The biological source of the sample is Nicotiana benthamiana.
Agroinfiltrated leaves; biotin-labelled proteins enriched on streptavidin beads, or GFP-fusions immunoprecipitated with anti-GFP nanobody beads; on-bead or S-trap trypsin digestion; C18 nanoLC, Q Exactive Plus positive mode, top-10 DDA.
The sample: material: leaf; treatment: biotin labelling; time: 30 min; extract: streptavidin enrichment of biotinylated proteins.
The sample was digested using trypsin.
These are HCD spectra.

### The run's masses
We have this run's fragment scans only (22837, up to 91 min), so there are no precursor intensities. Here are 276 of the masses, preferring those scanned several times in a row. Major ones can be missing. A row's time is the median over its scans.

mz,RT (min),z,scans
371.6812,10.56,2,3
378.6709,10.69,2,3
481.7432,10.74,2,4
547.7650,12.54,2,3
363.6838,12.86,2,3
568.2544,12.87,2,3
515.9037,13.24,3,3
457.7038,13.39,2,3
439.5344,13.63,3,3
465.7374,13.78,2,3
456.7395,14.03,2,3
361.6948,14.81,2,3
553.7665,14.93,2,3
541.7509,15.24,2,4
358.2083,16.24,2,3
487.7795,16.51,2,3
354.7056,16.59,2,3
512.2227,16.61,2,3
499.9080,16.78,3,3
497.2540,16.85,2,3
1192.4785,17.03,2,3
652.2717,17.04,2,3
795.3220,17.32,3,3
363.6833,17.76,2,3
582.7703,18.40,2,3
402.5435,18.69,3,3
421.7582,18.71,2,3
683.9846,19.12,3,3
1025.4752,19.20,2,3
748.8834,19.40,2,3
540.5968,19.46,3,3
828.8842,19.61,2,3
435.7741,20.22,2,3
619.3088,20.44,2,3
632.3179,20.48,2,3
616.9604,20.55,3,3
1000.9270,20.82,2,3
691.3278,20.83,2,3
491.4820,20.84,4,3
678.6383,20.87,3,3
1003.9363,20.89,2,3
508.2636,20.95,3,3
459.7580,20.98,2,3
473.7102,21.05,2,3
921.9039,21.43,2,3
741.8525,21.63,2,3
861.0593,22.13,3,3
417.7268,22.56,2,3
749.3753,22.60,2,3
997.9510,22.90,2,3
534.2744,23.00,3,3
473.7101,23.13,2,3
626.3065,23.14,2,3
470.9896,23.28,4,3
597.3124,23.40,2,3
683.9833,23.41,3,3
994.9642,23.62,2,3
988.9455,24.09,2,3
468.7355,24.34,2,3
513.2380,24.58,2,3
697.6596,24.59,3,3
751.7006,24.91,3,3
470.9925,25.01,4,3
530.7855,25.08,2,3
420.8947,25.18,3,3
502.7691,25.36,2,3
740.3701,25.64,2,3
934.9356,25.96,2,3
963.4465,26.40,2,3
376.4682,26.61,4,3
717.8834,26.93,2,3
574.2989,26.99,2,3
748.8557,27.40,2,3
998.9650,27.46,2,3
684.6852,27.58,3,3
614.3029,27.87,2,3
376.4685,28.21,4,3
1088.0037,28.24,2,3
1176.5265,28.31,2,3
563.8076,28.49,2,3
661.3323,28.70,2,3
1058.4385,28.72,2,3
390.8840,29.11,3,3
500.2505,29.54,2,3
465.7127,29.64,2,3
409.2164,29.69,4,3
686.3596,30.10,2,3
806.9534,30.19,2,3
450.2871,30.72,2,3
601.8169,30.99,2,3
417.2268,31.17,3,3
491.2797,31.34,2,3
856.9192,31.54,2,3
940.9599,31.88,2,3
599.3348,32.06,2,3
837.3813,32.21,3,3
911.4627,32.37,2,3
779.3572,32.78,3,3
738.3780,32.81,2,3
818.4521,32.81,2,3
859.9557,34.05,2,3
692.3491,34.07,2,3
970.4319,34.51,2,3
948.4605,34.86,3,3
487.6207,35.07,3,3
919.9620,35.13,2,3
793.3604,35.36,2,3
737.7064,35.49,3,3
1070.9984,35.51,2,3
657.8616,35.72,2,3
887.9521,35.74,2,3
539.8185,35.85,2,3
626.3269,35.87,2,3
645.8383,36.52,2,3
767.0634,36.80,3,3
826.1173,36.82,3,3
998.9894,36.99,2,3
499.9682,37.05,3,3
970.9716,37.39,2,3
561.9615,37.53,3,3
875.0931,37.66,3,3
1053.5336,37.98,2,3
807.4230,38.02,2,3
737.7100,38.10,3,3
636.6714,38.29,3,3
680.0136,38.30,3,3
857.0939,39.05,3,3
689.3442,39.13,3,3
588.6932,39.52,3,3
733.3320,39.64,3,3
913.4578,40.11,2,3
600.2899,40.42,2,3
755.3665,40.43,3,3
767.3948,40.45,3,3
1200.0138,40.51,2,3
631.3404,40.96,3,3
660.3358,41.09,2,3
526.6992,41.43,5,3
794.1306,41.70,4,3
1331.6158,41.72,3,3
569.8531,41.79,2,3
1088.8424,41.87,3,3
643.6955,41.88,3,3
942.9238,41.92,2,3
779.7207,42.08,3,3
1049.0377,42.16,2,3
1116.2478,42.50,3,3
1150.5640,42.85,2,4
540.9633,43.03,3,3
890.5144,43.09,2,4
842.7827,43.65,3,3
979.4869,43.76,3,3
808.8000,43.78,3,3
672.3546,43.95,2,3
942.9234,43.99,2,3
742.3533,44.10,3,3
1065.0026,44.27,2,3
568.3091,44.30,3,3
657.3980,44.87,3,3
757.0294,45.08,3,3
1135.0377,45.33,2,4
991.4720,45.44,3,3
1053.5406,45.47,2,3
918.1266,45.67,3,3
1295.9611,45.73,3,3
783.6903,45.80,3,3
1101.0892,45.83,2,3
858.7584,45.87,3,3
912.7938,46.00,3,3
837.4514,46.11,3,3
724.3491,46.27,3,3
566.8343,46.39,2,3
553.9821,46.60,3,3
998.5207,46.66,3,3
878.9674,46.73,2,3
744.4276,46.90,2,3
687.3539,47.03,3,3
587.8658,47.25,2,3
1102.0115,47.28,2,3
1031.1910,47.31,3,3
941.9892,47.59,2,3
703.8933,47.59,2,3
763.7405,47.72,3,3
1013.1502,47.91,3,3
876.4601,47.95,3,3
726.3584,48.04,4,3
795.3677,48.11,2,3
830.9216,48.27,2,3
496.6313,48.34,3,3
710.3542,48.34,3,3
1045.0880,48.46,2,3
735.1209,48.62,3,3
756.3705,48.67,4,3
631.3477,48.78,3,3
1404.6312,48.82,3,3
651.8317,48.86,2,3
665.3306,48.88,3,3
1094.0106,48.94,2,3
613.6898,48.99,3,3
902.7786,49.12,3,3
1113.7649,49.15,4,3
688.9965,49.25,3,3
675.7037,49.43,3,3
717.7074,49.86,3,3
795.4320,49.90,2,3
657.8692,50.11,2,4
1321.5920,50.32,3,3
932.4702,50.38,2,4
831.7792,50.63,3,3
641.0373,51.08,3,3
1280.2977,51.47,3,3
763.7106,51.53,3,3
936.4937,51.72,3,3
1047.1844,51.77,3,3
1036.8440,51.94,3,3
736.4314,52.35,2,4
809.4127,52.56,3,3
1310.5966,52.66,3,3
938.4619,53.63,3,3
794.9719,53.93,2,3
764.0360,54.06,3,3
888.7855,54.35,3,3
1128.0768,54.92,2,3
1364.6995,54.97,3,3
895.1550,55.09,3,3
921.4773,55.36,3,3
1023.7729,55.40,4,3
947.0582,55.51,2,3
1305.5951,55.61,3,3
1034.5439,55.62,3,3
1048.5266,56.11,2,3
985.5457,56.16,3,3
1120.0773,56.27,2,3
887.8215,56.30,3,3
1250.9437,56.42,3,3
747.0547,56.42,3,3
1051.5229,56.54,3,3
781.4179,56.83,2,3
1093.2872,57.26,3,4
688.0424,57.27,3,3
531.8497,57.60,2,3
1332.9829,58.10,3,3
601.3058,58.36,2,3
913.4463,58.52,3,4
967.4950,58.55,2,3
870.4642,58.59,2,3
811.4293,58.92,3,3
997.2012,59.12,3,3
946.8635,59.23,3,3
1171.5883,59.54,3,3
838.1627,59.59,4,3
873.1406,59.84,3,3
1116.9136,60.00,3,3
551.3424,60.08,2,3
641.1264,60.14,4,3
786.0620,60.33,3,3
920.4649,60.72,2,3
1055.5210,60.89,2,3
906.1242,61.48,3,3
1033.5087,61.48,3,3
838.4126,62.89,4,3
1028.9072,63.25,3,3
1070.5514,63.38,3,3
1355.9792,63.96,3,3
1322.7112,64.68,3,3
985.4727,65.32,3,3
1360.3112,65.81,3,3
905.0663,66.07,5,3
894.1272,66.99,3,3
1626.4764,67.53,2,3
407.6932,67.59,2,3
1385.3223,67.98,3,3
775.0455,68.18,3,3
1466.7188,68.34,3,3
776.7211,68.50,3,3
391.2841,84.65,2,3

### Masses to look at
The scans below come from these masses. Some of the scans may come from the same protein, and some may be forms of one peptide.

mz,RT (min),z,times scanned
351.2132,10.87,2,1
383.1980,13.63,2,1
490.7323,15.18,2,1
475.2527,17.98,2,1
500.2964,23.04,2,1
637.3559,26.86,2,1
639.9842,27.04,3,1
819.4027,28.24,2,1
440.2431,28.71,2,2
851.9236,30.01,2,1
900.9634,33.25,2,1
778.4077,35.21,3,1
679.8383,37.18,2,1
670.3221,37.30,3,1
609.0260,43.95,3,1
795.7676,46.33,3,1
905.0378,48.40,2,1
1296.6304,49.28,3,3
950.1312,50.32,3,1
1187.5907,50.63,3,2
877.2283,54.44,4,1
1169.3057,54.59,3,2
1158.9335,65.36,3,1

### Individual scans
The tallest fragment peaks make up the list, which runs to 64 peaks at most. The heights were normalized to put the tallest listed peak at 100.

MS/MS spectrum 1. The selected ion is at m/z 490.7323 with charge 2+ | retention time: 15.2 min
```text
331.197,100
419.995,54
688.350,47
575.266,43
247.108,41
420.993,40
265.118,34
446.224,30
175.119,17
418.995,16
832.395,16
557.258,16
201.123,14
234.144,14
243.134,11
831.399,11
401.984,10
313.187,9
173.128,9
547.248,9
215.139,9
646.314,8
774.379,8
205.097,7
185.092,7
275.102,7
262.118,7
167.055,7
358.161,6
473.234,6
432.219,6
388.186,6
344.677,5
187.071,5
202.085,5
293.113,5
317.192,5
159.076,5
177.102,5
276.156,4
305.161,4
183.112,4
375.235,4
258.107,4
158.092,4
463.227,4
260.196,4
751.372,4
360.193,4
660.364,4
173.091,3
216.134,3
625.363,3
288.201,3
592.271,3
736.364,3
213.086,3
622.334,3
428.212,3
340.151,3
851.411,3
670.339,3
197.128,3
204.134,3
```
Labelled peaks:
y2 +SK	234.144
y3 +P	331.197
y4 +D	446.224
y5 +E	575.266
y6 +L	688.350
y6++	344.677
y7 +Y	851.411
b2 +EY	293.113
y2-H2O	216.134
y3-H2O	313.187
y4-H2O	428.212
y5-H2O	557.258
y6-H2O	670.339
b2-H2O	275.102
b3-H2O	388.186
a2	265.118
internal PS	185.092
internal DP	213.086
internal LE-CO	215.139
internal LE	243.134
internal LED-H2O	340.151
internal LED	358.161
Likeliest peptide: EYLEDPSK (confident, 99%)
From: 60S acidic ribosomal protein P0 (LOC104238905, A0A1U7XYU9, Nicotiana sylvestris)

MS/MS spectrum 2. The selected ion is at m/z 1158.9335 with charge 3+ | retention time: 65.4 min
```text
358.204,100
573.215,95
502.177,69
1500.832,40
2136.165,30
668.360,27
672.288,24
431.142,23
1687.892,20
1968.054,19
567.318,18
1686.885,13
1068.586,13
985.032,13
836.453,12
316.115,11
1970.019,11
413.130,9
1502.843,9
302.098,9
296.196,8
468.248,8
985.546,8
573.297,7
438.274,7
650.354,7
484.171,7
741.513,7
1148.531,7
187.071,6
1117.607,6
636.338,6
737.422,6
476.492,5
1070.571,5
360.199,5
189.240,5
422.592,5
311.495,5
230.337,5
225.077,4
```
Labelled peaks:
y6	741.513
y13	1500.832
y15 +GE	1686.885
y18 +PAL	1968.054
y20 +PA	2136.165
y20++	1068.586
b2 +(+42.01)-SG	187.071
b3 +E	316.115
b4 +D	431.142
b5 +A	502.177
b6 +A	573.215
b7 +V	672.288
b4-H2O	413.130
b5-H2O	484.171
internal VPV	296.196
internal GED	302.098
internal PVVAA	438.274
internal PALGE	468.248
internal PVVAAE	567.318
y15 isotope	1687.892
Likeliest peptide: (+42.01)-SGEDAAVPVVAAETPAPALGEPMDIMTALQLVLR (probable, 90%)
From: 40S ribosomal protein S12 (LOC104222119, A0A1U7WAC5, Nicotiana sylvestris)

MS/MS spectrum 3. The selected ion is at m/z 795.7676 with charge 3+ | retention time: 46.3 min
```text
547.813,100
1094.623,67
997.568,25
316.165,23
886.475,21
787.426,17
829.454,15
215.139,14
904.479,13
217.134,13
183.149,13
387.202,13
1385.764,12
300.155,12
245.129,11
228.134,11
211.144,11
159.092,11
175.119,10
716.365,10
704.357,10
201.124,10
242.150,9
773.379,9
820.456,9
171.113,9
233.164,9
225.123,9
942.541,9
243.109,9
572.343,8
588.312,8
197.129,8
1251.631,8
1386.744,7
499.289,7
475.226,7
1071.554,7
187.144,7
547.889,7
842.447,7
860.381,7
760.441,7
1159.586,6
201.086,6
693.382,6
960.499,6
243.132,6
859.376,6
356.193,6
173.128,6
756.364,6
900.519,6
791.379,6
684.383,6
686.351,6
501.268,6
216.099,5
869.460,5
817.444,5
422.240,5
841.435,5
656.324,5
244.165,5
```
Labelled peaks: none made
Likeliest peptide: unassigned

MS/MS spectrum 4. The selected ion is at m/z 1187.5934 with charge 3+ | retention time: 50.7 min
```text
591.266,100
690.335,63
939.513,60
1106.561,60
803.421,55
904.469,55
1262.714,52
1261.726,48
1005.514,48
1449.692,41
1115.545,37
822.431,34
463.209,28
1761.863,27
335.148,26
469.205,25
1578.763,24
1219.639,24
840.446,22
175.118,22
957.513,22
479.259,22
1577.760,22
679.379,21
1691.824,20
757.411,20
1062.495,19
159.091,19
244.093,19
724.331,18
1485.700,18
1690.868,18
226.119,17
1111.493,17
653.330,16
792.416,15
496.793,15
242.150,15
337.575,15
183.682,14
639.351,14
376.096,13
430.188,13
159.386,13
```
Labelled peaks:
y1 +R	175.118
y2 +C(+57.02)	335.148
y3 +Q	463.209
y4 +Q	591.266
y5 +V	690.335
y6 +L	803.421
y7 +T	904.469
y8 +T	1005.514
y9 +T	1106.561
y10 +L	1219.639
y12 +DD	1449.692
y13 +Q	1577.760
y14 +L	1690.868
y15 +A	1761.863
y19++	1115.545
b4	430.188
b7 +LLT	757.411
b9 +TV	957.513
b8-H2O	840.446
b9-H2O	939.513
internal PQ	226.119
internal LQ	242.150
internal QD	244.093
internal PQQD	469.205
y13 isotope	1578.763
Likeliest peptide: NSVELLTTVLSSSPQQDALQDDLTTTLVQQC(+57.02)R (confident, 99%)
From: TOM1-like protein 2 (LOC107817777, A0A1S4CDB0, Nicotiana tabacum)

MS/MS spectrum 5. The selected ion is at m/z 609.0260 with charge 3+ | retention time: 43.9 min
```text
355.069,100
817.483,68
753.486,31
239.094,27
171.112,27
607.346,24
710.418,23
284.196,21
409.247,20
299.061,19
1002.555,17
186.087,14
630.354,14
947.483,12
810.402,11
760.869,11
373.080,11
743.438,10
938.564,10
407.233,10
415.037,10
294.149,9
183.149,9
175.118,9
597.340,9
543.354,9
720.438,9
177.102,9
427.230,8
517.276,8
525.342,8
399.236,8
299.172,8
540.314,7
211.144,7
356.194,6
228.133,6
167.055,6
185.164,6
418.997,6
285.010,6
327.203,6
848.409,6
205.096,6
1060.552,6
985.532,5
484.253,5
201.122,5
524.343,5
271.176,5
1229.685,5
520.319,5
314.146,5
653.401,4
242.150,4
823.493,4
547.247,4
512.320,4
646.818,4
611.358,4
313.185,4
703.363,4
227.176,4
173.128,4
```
Labelled peaks:
y2 +M(+15.99)K	294.149
y3 +L	407.233
y4 +L	520.319
y5 +S	607.346
y6 +L	720.438
y7 +P	817.483
y7++	409.247
y9 +GQ	1002.555
y12 +GGI	1229.685
b2 +VA	171.112
b3 +I	284.196
b6 +LGA	525.342
b8 +AG	653.401
b9 +G	710.418
b10 +I	823.493
y7-CH4SO	753.486
y9-CH4SO	938.564
y9-NH3	985.532
internal AGG	186.087
internal GGI	228.133
internal LGA	242.150
internal IGQ	299.172
internal LGAA	313.185
internal GIGQ	356.194
internal PLSLL	524.343
Likeliest peptide: VAILGAAGGIGQPLSLLM(+15.99)K (confident, 99%)
From: Malate dehydrogenase (LOC104249082, A0A1U7YI28, Nicotiana sylvestris)

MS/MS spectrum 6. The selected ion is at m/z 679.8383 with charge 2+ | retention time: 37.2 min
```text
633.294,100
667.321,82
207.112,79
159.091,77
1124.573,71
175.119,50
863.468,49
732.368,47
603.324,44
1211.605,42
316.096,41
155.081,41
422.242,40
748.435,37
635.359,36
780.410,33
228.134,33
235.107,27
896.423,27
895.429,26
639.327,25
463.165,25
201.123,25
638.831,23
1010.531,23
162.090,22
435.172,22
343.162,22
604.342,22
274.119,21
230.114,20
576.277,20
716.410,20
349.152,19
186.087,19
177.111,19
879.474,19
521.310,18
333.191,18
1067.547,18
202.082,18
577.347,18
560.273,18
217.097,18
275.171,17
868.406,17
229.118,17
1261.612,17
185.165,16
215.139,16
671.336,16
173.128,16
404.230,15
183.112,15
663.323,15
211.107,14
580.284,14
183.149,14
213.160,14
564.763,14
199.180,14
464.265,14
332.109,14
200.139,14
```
Labelled peaks:
y2 +QK	275.171
y3 +F	422.242
y4 +V	521.310
y5 +N	635.359
y6 +I	748.435
y7 +D	863.468
y8 +F	1010.531
y9 +G	1067.547
y10 +G	1124.573
y11 +S	1211.605
b2 +FS	235.107
b4 +GG	349.152
y3-H2O	404.230
b2-H2O	217.097
b3-H2O	274.119
a2	207.112
precursor-NH3++	671.336
internal SGG	202.082
internal DIN	343.162
Likeliest peptide: FSGGFDINVFQK (confident, 99%)
From: Peroxisomal fatty acid beta-oxidation multifunctional protein AIM1-like (LOC104217699, A0A1U7VJ13, Nicotiana sylvestris)

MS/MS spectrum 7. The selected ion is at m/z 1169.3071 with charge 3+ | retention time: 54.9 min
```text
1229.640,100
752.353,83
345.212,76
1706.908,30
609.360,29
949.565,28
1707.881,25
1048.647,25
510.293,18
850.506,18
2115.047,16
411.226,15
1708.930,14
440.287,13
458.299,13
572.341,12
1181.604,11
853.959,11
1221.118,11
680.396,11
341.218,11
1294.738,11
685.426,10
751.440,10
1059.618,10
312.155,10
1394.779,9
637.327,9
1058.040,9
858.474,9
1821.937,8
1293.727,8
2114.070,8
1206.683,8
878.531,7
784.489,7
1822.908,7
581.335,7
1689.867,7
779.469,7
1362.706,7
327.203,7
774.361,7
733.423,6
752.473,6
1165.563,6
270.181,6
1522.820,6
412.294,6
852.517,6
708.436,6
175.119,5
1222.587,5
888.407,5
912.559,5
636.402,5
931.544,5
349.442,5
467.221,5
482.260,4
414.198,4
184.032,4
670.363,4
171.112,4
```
Labelled peaks:
y3 +PTK	345.212
y4 +I	458.299
y5 +N	572.341
y6 +L	685.426
y7 +V	784.489
y8 +Q	912.559
y9 +F	1059.618
y10 +F	1206.683
y11 +S	1293.727
y12 +T	1394.779
y13 +Q	1522.820
y15 +PS	1706.908
y15++	853.959
y16 +D	1821.937
y23++	1229.640
b3 +VGL	270.181
b5 +VA	440.287
b7 +PV	636.402
b8 +D	751.440
b9 +V	850.506
b10 +V	949.565
b11 +V	1048.647
y3-H2O	327.203
y15-NH3	1689.867
y23-NH3++	1221.118
b8-H2O	733.423
b10-H2O	931.544
a5	412.294
internal GL	171.112
internal PVD	312.155
internal QVL	341.218
internal PVDV	411.226
internal PSQT	414.198
internal PPGNT	467.221
internal PVDVV	510.293
internal PVDVVV	609.360
y11 isotope	1294.738
Likeliest peptide: VGLVAPVDVVVPPGNTGLDPSQTSFFQVLNIPTK (confident, 98%)
From: 60S acidic ribosomal protein P0 (LOC104238905, A0A1U7XYU9, Nicotiana sylvestris)

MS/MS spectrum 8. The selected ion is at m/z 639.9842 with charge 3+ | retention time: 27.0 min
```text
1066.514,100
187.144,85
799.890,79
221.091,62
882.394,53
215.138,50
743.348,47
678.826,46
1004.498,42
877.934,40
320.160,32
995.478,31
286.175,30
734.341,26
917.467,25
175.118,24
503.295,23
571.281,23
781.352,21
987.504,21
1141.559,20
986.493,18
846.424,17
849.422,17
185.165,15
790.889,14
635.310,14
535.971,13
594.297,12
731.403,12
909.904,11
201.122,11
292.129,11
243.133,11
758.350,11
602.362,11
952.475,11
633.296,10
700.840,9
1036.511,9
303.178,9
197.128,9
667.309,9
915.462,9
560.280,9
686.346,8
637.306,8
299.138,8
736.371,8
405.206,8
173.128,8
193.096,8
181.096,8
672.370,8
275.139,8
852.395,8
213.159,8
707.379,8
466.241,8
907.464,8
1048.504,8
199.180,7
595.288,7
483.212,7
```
Labelled peaks:
y1 +R	175.118
y3 +AG	303.178
y5 +SL	503.295
y6 +V	602.362
y7 +E	731.403
y8 +D	846.424
y9 +A	917.467
y10 +S	1004.498
y11 +H	1141.559
y11++	571.281
y13++ +GA	635.310
y14++ +S	678.826
y15++ +E	743.348
y16++ +L	799.890
y17++ +V	849.422
y18++ +G	877.934
b2 +YG	221.091
b3 +V	320.160
y10-H2O	986.493
y15-H2O++	734.341
y16-H2O++	790.889
a2	193.096
internal SL-CO	173.128
internal VL-CO	185.165
internal SL	201.122
internal VL	213.159
internal LE-CO	215.138
internal LE	243.133
y10-H2O isotope	987.504
Likeliest peptide: YGVLESGAHSADEVSLAGR (confident, 99%)
From: Lysine--tRNA ligase (LOC104224877, A0A1U7WKX1, Nicotiana sylvestris)

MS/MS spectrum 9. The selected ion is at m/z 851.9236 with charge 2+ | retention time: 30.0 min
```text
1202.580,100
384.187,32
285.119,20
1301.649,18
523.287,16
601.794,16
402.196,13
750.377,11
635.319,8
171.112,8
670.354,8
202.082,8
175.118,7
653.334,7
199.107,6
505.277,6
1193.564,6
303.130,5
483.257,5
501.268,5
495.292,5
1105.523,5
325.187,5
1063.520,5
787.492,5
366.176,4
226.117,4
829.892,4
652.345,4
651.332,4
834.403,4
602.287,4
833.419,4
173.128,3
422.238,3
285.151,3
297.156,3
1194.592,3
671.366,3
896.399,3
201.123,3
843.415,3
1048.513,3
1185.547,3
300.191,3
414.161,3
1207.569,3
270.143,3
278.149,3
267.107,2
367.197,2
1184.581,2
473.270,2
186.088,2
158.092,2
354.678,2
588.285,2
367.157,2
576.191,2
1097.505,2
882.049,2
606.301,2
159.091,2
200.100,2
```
Labelled peaks:
y1 +R	175.118
y5	635.319
y10	1048.513
y11 +G	1105.523
y12 +P	1202.580
y12++	601.794
y13 +V	1301.649
y13++	651.332
b2 +NS	202.082
b3 +T	303.130
b4 +V	402.196
b5 +V	501.268
y1-NH3	158.092
y12-H2O	1184.581
y12-NH3	1185.547
b3-H2O	285.119
b4-H2O	384.187
b5-H2O	483.257
a5	473.270
precursor-NH3++	843.415
internal TV-CO	173.128
internal GGA	186.088
internal TV	201.123
internal TVV	300.191
Likeliest peptide: NSTVVPGGGAIDMEISR (confident, 99%)
From: T-complex protein 1 subunit eta (LOC104236456, A0A1U7XG93, Nicotiana sylvestris)

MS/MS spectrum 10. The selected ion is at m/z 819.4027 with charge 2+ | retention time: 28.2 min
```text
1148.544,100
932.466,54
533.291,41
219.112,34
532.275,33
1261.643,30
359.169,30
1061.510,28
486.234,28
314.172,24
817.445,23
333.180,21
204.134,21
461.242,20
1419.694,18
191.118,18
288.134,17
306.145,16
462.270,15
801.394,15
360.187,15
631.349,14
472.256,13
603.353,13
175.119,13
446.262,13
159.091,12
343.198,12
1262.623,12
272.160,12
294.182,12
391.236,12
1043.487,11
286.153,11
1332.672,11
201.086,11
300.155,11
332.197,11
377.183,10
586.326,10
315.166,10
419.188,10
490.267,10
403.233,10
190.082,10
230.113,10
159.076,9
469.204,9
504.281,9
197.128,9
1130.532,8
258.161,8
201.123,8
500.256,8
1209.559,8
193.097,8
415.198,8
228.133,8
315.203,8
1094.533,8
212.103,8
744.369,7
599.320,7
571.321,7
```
Labelled peaks:
y2 +GK	204.134
y3 +E	333.180
y4 +I	446.262
y5 +S	533.291
y8 +GNI	817.445
y9 +N(+0.98)	932.466
y10 +E	1061.510
y11 +S	1148.544
y12 +L	1261.643
y13 +A	1332.672
y14 +S	1419.694
b2 +FA	219.112
b3 +S	306.145
b4 +A	377.183
b5 +L	490.267
y3-H2O	315.166
y10-H2O	1043.487
y11-H2O	1130.532
b3-H2O	288.134
b4-H2O	359.169
b5-H2O	472.256
a2	191.118
a5	462.270
internal AS	159.076
internal LS	201.123
internal ASA-H2O	212.103
internal NI	228.133
internal ASA	230.113
internal SAL	272.160
internal IEG	300.155
internal ASAL	343.198
Likeliest peptide: FASALSEN(+0.98)GNISIEGK (confident, 98%)
From: D-3-phosphoglycerate dehydrogenase (LOC104227399, A0A1U7WD84, Nicotiana sylvestris)

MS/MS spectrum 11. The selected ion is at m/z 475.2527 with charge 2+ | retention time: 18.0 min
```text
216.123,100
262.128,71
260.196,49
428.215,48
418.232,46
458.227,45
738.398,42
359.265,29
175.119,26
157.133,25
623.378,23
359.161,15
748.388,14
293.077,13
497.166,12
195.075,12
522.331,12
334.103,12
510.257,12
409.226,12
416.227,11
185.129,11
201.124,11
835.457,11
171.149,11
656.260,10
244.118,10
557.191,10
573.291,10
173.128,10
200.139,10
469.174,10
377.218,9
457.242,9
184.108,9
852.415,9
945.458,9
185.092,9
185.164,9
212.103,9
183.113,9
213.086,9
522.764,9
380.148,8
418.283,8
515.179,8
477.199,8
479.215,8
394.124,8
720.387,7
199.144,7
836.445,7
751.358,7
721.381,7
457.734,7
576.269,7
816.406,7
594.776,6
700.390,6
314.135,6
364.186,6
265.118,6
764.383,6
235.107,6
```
Labelled peaks:
y2 +LK	260.196
y3 +V	359.265
y4 +Y	522.331
y5 +T	623.378
y6 +D	738.398
y7 +P	835.457
y7++	418.232
b2 +NP	212.103
y6-H2O	720.387
y6-NH3	721.381
y7-H2O++	409.226
b2-NH3	195.075
a2	184.108
internal PDT	314.135
internal TYV	364.186
internal DTY	380.148
internal PDTY	477.199
internal DTYV	479.215
internal PDTYV	576.269
Likeliest peptide: NPDTYVLK (confident, 99%)
From: Lysine--tRNA ligase (LOC104224877, A0A1U7WKX1, Nicotiana sylvestris)

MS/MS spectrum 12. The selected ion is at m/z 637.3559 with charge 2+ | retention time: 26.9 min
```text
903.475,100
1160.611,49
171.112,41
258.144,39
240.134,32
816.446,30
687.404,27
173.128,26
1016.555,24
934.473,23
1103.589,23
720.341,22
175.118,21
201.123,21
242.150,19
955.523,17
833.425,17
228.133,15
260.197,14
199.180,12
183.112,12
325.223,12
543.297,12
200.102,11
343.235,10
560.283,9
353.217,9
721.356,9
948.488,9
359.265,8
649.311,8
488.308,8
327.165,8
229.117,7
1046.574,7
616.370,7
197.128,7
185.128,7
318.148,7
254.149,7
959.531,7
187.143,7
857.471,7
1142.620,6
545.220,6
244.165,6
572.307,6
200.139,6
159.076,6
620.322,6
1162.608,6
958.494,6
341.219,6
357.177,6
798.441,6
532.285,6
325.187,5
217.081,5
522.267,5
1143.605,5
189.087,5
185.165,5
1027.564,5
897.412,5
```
Labelled peaks:
y2 +LK	260.197
y5 +REA	616.370
y6 +A	687.404
y7 +E	816.446
y8 +S	903.475
y9 +L	1016.555
y10 +S	1103.589
y11 +G	1160.611
b2 +IG	171.112
b3 +S	258.144
y7-H2O	798.441
y10-H2O++	543.297
b3-H2O	240.134
b4-H2O	353.217
internal AL	185.128
internal SE	217.081
Likeliest peptide: IGSLSEAREALK (probable, 90%)
From: Peroxisomal fatty acid beta-oxidation multifunctional protein AIM1-like (LOC104217699, A0A1U7VJ13, Nicotiana sylvestris)

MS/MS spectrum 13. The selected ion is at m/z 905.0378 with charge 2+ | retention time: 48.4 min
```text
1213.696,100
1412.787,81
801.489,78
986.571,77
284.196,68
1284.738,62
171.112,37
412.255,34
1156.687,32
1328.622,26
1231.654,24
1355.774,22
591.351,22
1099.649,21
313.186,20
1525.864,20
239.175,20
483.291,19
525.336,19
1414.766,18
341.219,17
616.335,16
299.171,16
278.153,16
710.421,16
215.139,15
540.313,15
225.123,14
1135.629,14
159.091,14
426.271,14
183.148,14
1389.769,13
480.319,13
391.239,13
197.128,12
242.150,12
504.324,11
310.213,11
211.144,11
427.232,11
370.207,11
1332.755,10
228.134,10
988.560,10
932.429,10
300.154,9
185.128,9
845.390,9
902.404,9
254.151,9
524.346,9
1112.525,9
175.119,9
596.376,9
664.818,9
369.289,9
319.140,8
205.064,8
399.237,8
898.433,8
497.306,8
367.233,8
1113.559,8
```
Compared with scan 5, this peptide measures about 16.00 Da lighter. The peaks in common include scan 5's b2, b3, b6 and b9. Shifted by that mass: scan 5's y2 to 278.153, y3 to 391.239, y4 to 504.324, y5 to 591.351, y7 to 801.489.
Labelled peaks:
y2 +MK	278.153
y3 +L	391.239
y4 +L	504.324
y5 +S	591.351
y7 +PL	801.489
y9 +GQ	986.571
y10 +I	1099.649
y11 +G	1156.687
y12 +G	1213.696
y13 +A	1284.738
y14 +A	1355.774
y15 +G	1412.787
y16 +L	1525.864
b2 +VA	171.112
b3 +I	284.196
b6 +LGA	525.336
b7 +A	596.376
b9 +GG	710.421
internal PL-CO	183.148
internal AI	185.128
internal PL	211.144
internal GGI	228.134
internal LGA	242.150
internal IGQ	299.171
internal LGAA	313.186
internal PLSLL	524.346
Likeliest peptide: VAILGAAGGIGQPLSLLMK (confident, 99%)
From: Malate dehydrogenase (LOC104249082, A0A1U7YI28, Nicotiana sylvestris)

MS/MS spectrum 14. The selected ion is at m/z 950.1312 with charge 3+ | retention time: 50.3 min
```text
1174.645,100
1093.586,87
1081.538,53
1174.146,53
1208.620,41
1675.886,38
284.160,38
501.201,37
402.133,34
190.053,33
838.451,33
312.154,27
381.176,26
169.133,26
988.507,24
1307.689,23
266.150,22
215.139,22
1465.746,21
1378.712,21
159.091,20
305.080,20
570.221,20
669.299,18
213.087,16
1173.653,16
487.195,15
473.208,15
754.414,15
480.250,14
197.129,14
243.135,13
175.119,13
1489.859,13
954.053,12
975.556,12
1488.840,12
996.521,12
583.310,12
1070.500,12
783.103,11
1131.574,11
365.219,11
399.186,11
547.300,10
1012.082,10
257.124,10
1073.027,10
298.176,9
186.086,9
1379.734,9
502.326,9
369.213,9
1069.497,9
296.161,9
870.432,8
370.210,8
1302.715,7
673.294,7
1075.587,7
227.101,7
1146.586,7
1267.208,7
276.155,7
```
Labelled peaks:
y2 +EK	276.155
y4 +LI	502.326
y6 +HD	754.414
y8 +EI	996.521
y9 +P	1093.586
y9++	547.300
y10 +D	1208.620
y11 +V	1307.689
y12 +A	1378.712
y13 +S	1465.746
y15 +PL	1675.886
y15++	838.451
y18++ +GNE	988.507
y19++ +W	1081.538
b1 +(+42.01)-M(+15.99)	190.053
b2 +D	305.080
b3 +P	402.133
b4 +V	501.201
y9-H2O	1075.587
y19-NH3++	1073.027
b5-H2O	570.221
b6-H2O	669.299
a4	473.208
internal PV-CO	169.133
internal PV	197.129
internal DP	213.087
internal EI-CO	215.139
internal EP	227.101
internal EI	243.135
internal PVS-H2O	266.150
internal PVS	284.160
internal PLS	298.176
internal DPV	312.154
internal PLSA	369.213
internal DPVS	399.186
internal WGNE	487.195
internal PLSAVD	583.310
immonium W	159.091
Likeliest peptide: (+42.01)-M(+15.99)DPVSVWGNEPLSAVDPEIHDLIEK (confident, 99%)
From: Serine hydroxymethyltransferase (LOC107800464, A0A1S4ARC4, Nicotiana tabacum)

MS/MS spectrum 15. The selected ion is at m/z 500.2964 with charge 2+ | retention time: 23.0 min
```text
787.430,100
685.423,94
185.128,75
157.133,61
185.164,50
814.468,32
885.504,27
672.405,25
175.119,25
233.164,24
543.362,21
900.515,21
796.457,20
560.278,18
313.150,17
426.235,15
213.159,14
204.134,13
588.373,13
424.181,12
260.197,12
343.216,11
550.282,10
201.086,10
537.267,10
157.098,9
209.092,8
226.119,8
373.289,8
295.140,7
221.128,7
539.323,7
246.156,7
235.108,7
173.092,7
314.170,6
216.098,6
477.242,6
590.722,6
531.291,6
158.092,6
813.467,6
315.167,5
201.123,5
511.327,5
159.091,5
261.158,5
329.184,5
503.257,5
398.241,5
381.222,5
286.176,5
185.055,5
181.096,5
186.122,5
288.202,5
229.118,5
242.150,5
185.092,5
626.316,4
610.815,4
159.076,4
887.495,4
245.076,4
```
Labelled peaks:
y1 +R	175.119
y5	543.362
y6 +E	672.405
y7 +D	787.430
y8 +L	900.515
b2 +VL	213.159
y1-NH3	158.092
a2	185.164
Likeliest peptide: VLDEGIVVR (confident, 99%)
From: Peroxisomal fatty acid beta-oxidation multifunctional protein AIM1-like (LOC104217699, A0A1U7VJ13, Nicotiana sylvestris)

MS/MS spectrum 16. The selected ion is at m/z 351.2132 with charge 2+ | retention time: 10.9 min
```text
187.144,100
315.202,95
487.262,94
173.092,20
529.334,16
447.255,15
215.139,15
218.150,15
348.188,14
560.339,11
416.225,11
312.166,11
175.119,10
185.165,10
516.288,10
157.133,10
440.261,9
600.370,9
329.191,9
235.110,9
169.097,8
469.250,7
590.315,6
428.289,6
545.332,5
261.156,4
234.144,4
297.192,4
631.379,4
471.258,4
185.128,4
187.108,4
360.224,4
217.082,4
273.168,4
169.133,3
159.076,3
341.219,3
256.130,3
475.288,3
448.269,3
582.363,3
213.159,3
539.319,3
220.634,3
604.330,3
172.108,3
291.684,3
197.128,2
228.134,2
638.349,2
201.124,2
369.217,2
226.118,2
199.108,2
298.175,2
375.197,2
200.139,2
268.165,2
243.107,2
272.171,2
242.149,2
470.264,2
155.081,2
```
Labelled peaks:
y2 +AK	218.150
y3 +P	315.202
y4 +I	428.289
y5 +T	529.334
y6 +A	600.370
b2 +TA	173.092
y2-H2O	200.139
y2-NH3	201.124
y3-H2O	297.192
y3-NH3	298.175
y6-H2O	582.363
y6-H2O++	291.684
b2-H2O	155.081
b3-H2O	256.130
b4-H2O	369.217
Likeliest peptide: TATIPAK (confident, 99%)
From: 60S ribosomal protein L18a (LOC104231236, A0A1U7WRD6, Nicotiana sylvestris)

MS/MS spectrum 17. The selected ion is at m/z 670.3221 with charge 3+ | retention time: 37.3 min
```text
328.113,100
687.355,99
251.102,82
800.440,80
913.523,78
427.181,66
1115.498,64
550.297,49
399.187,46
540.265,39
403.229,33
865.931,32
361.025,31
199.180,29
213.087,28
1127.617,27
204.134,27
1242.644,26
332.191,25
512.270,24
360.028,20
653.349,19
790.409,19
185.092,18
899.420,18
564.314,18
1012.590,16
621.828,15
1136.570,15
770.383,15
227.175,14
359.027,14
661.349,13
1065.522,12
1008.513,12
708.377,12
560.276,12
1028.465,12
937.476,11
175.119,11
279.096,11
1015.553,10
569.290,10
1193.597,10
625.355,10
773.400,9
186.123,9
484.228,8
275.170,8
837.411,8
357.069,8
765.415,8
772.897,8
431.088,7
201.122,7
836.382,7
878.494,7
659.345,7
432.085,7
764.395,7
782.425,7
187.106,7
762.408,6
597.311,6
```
Labelled peaks:
y6	765.415
y7 +I	878.494
y8 +H	1015.553
y12++	708.377
y13++ +E	772.897
y14++ +E	837.411
y15++ +G	865.931
b2 +DY	279.096
a2	251.102
y13++ isotope	773.400
Likeliest peptide: DYGEETEGLHIVQEYVK (probable, 90%)
From: 40S ribosomal protein S12 (LOC104222119, A0A1U7WAC5, Nicotiana sylvestris)

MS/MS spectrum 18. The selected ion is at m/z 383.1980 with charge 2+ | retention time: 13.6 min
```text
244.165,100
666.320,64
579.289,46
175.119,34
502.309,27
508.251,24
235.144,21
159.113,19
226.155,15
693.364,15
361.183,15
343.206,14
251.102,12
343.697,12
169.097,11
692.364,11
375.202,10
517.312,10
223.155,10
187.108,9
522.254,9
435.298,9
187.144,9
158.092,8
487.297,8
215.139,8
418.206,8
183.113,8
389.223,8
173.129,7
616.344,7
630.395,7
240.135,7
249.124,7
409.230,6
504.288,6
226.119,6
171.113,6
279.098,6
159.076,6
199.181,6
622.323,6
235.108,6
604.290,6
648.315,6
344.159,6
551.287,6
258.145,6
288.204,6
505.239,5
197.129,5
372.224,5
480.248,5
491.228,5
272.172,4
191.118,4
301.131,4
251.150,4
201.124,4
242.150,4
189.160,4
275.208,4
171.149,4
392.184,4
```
Labelled peaks:
y1 +R	175.119
y3 +GE	361.183
y4 +F	508.251
y5 +A	579.289
y6 +S	666.320
b2 +VS	187.108
b3 +A	258.145
y1-NH3	158.092
y3-NH3	344.159
y4-NH3	491.228
y6-H2O	648.315
b2-H2O	169.097
b3-H2O	240.135
a2	159.113
Likeliest peptide: VSAFGER (confident, 99%)
From: TOM1-like protein 2 (LOC107817777, A0A1S4CDB0, Nicotiana tabacum)

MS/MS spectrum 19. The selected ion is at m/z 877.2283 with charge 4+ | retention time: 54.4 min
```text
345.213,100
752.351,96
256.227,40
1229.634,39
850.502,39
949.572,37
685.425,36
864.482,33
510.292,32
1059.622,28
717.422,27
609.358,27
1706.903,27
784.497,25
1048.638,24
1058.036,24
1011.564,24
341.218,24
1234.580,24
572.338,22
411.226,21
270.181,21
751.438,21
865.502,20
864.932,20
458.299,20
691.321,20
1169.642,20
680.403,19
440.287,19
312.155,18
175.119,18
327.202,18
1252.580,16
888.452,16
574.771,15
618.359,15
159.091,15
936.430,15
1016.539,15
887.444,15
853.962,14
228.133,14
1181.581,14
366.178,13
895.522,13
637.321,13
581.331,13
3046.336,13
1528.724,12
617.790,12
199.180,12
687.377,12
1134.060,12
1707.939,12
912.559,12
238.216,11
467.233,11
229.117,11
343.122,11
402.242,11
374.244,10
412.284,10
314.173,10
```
The same neutral mass as scan 7, at another charge and at about the same time. Recurring here: scan 7's y5, y6, y7, y8, y9, y15, y15++ and y23++.
Labelled peaks:
y3 +PTK	345.213
y4 +I	458.299
y5 +N	572.338
y6 +L	685.425
y7 +V	784.497
y8 +Q	912.559
y9 +F	1059.622
y15	1706.903
y15++	853.962
y23++	1229.634
b3 +VGL	270.181
b5 +VA	440.287
b8 +PVD	751.438
b9 +V	850.502
b10 +V	949.572
b11 +V	1048.638
y3-H2O	327.202
y8-NH3	895.522
internal PVD	312.155
internal VDV	314.173
internal QVL	341.218
internal PPGN	366.178
internal PVDV	411.226
internal PVDVV	510.292
internal PVDVVV	609.358
Likeliest peptide: VGLVAPVDVVVPPGNTGLDPSQTSFFQVLNIPTK (probable, 90%)
From: 60S acidic ribosomal protein P0 (LOC104238905, A0A1U7XYU9, Nicotiana sylvestris)

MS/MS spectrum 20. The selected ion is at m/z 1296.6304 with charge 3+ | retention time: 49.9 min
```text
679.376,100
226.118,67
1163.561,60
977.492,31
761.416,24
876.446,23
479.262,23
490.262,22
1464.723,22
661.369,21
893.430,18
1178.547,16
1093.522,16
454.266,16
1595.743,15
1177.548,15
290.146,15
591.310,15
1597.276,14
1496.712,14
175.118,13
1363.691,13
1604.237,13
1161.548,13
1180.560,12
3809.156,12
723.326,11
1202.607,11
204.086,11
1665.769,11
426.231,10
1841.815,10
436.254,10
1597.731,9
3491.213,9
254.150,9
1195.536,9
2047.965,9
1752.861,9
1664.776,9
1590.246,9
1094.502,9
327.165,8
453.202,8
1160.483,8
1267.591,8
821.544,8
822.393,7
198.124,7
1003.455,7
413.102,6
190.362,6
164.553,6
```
Labelled peaks: none made
Likeliest peptide: no peptide assigned

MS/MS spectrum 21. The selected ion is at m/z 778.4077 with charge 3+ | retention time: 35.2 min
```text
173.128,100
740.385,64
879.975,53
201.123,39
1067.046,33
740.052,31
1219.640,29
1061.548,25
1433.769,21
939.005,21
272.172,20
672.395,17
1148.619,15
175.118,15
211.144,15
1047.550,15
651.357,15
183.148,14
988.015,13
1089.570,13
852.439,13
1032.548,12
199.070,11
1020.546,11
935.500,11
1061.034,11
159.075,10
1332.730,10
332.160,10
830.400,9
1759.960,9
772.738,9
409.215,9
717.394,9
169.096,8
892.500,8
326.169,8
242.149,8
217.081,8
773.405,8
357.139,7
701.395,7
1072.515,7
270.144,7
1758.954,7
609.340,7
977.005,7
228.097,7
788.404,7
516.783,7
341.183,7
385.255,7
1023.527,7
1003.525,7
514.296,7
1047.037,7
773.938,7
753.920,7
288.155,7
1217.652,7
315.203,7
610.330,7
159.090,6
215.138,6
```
Labelled peaks: none made
Likeliest peptide: no reliable match

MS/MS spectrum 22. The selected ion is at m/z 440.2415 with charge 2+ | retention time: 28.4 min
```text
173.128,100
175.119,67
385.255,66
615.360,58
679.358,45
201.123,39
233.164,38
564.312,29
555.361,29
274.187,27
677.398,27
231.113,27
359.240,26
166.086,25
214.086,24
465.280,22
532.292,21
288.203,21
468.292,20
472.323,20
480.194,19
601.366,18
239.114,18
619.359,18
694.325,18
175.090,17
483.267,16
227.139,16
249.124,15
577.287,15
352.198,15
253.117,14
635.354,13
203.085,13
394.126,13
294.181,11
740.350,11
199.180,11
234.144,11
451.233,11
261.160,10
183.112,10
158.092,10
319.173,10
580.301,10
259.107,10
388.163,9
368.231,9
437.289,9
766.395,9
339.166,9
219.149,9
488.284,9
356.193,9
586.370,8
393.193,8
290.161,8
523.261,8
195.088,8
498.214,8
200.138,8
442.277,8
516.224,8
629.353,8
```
Labelled peaks:
y1 +R	175.119
y2 +L	288.203
y3 +P	385.255
y4 +M(+15.99)	532.292
y5 +F	679.358
b2 +SL	201.123
y1-NH3	158.092
y3-NH3	368.231
y4-CH4SO	468.292
y5-CH4SO	615.360
b2-H2O	183.112
a2	173.128
Likeliest peptide: SLFM(+15.99)PLR (confident, 99%)
From: Glutamate--tRNA ligase, chloroplastic/mitochondrial (Q43794, Nicotiana tabacum)
Looks chimeric with: HGGGGGGFGGGGFGSR (3+, m/z 440.87): b2 195.088, y3 319.173, b7 480.194, y5 523.261, y8 694.325

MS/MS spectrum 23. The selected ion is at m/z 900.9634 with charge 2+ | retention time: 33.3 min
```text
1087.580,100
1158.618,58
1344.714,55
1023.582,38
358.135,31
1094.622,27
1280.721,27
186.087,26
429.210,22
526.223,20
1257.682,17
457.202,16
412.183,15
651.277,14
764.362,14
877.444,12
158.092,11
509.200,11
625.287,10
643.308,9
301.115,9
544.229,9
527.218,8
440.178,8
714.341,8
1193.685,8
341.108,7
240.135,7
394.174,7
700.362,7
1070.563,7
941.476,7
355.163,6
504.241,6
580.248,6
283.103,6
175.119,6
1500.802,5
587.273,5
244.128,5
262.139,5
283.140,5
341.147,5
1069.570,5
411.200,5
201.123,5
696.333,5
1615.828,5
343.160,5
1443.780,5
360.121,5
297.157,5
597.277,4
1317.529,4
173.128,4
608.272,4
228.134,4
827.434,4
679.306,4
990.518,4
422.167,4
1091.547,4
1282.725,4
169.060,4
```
Labelled peaks:
y2 +DK	262.139
y4 +NQ	504.241
y5 +M(+15.99)	651.277
y6 +L	764.362
y7 +L	877.444
y8 +L	990.518
y9 +P	1087.580
y10 +A	1158.618
y11 +V	1257.682
y12 +S	1344.714
y13 +V	1443.780
y14 +G	1500.802
y15 +D	1615.828
b2 +NA	186.087
b3 +D	301.115
b4 +G	358.135
b5 +V	457.202
b6 +S	544.229
b7 +V	643.308
b8 +A	714.341
y2-H2O	244.128
y6-CH4SO	700.362
y9-CH4SO	1023.582
y9-H2O	1069.570
y9-NH3	1070.563
y10-CH4SO	1094.622
y11-CH4SO	1193.685
y12-CH4SO	1280.721
b2-NH3	169.060
b3-H2O	283.103
b4-NH3	341.108
b5-NH3	440.178
b6-H2O	526.223
b7-H2O	625.287
b8-H2O	696.333
a2	158.092
a5	429.210
internal ADGV	343.160
Likeliest peptide: NADGVSVAPLLLM(+15.99)NQDK (confident, 99%)
From: Catechol O-methyltransferase (OMT I-b, Q04065, Nicotiana tabacum)

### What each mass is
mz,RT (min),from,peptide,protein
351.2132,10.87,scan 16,TATIPAK,60S ribosomal protein L18a (A0A1U7WRD6)
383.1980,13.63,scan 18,VSAFGER,TOM1-like protein 2 (A0A1S4CDB0)
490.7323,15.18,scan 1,EYLEDPSK,60S acidic ribosomal protein P0 (A0A1U7XYU9)
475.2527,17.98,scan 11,NPDTYVLK,Lysine--tRNA ligase (A0A1U7WKX1)
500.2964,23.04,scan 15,VLDEGIVVR,Peroxisomal fatty acid beta-oxidation multifunctional protein AIM1-like (A0A1U7VJ13)
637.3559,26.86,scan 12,IGSLSEAREALK,Peroxisomal fatty acid beta-oxidation multifunctional protein AIM1-like (A0A1U7VJ13)
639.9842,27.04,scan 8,YGVLESGAHSADEVSLAGR,Lysine--tRNA ligase (A0A1U7WKX1)
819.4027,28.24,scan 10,FASALSEN(+0.98)GNISIEGK,D-3-phosphoglycerate dehydrogenase (A0A1U7WD84)
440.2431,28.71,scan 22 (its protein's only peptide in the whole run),SLFM(+15.99)PLR,"Glutamate--tRNA ligase, chloroplastic/mitochondrial (Q43794) (rests on one peptide)"
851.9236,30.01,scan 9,NSTVVPGGGAIDMEISR,T-complex protein 1 subunit eta (A0A1U7XG93)
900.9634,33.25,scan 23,NADGVSVAPLLLM(+15.99)NQDK,OMT I-b
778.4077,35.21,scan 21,no label,-
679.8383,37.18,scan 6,FSGGFDINVFQK,Peroxisomal fatty acid beta-oxidation multifunctional protein AIM1-like (A0A1U7VJ13)
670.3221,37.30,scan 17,DYGEETEGLHIVQEYVK,40S ribosomal protein S12 (A0A1U7WAC5)
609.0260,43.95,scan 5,VAILGAAGGIGQPLSLLM(+15.99)K,Malate dehydrogenase (A0A1U7YI28)
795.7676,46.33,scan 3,no label,-
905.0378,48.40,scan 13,VAILGAAGGIGQPLSLLMK,Malate dehydrogenase (A0A1U7YI28)
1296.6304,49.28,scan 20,no label,-
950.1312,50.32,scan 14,(+42.01)-M(+15.99)DPVSVWGNEPLSAVDPEIHDLIEK,Serine hydroxymethyltransferase (A0A1S4ARC4)
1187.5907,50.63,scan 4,NSVELLTTVLSSSPQQDALQDDLTTTLVQQC(+57.02)R,TOM1-like protein 2 (A0A1S4CDB0)
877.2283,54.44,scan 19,VGLVAPVDVVVPPGNTGLDPSQTSFFQVLNIPTK,60S acidic ribosomal protein P0 (A0A1U7XYU9)
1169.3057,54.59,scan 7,VGLVAPVDVVVPPGNTGLDPSQTSFFQVLNIPTK,60S acidic ribosomal protein P0 (A0A1U7XYU9)
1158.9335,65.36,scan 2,(+42.01)-SGEDAAVPVVAAETPAPALGEPMDIMTALQLVLR,40S ribosomal protein S12 (A0A1U7WAC5)

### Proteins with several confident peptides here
- Scans 1, 7 and 19: 2 peptides of 60S acidic ribosomal protein P0 (LOC104238905, A0A1U7XYU9, Nicotiana sylvestris). These scans cover residues 116-149 and 270-277 of its 321 residues.
- Scans 2 and 17: 2 peptides of 40S ribosomal protein S12 (LOC104222119, A0A1U7WAC5, Nicotiana sylvestris). These scans cover residues 2-35 and 125-141 of its 143 residues.
- Scans 4 and 18: 2 peptides of TOM1-like protein 2 (LOC107817777, A0A1S4CDB0, Nicotiana tabacum). These scans cover residues 10-16 and 237-268 of its 395 residues.
- Scans 6, 12 and 15: 3 peptides of Peroxisomal fatty acid beta-oxidation multifunctional protein AIM1-like (LOC104217699, A0A1U7VJ13, Nicotiana sylvestris). These scans cover residues 61-72, 217-228 and 638-646 of its 724 residues.
- Scans 8 and 11: 2 peptides of Lysine--tRNA ligase (LOC104224877, A0A1U7WKX1, Nicotiana sylvestris). These scans cover residues 82-100 and 207-214 of its 612 residues.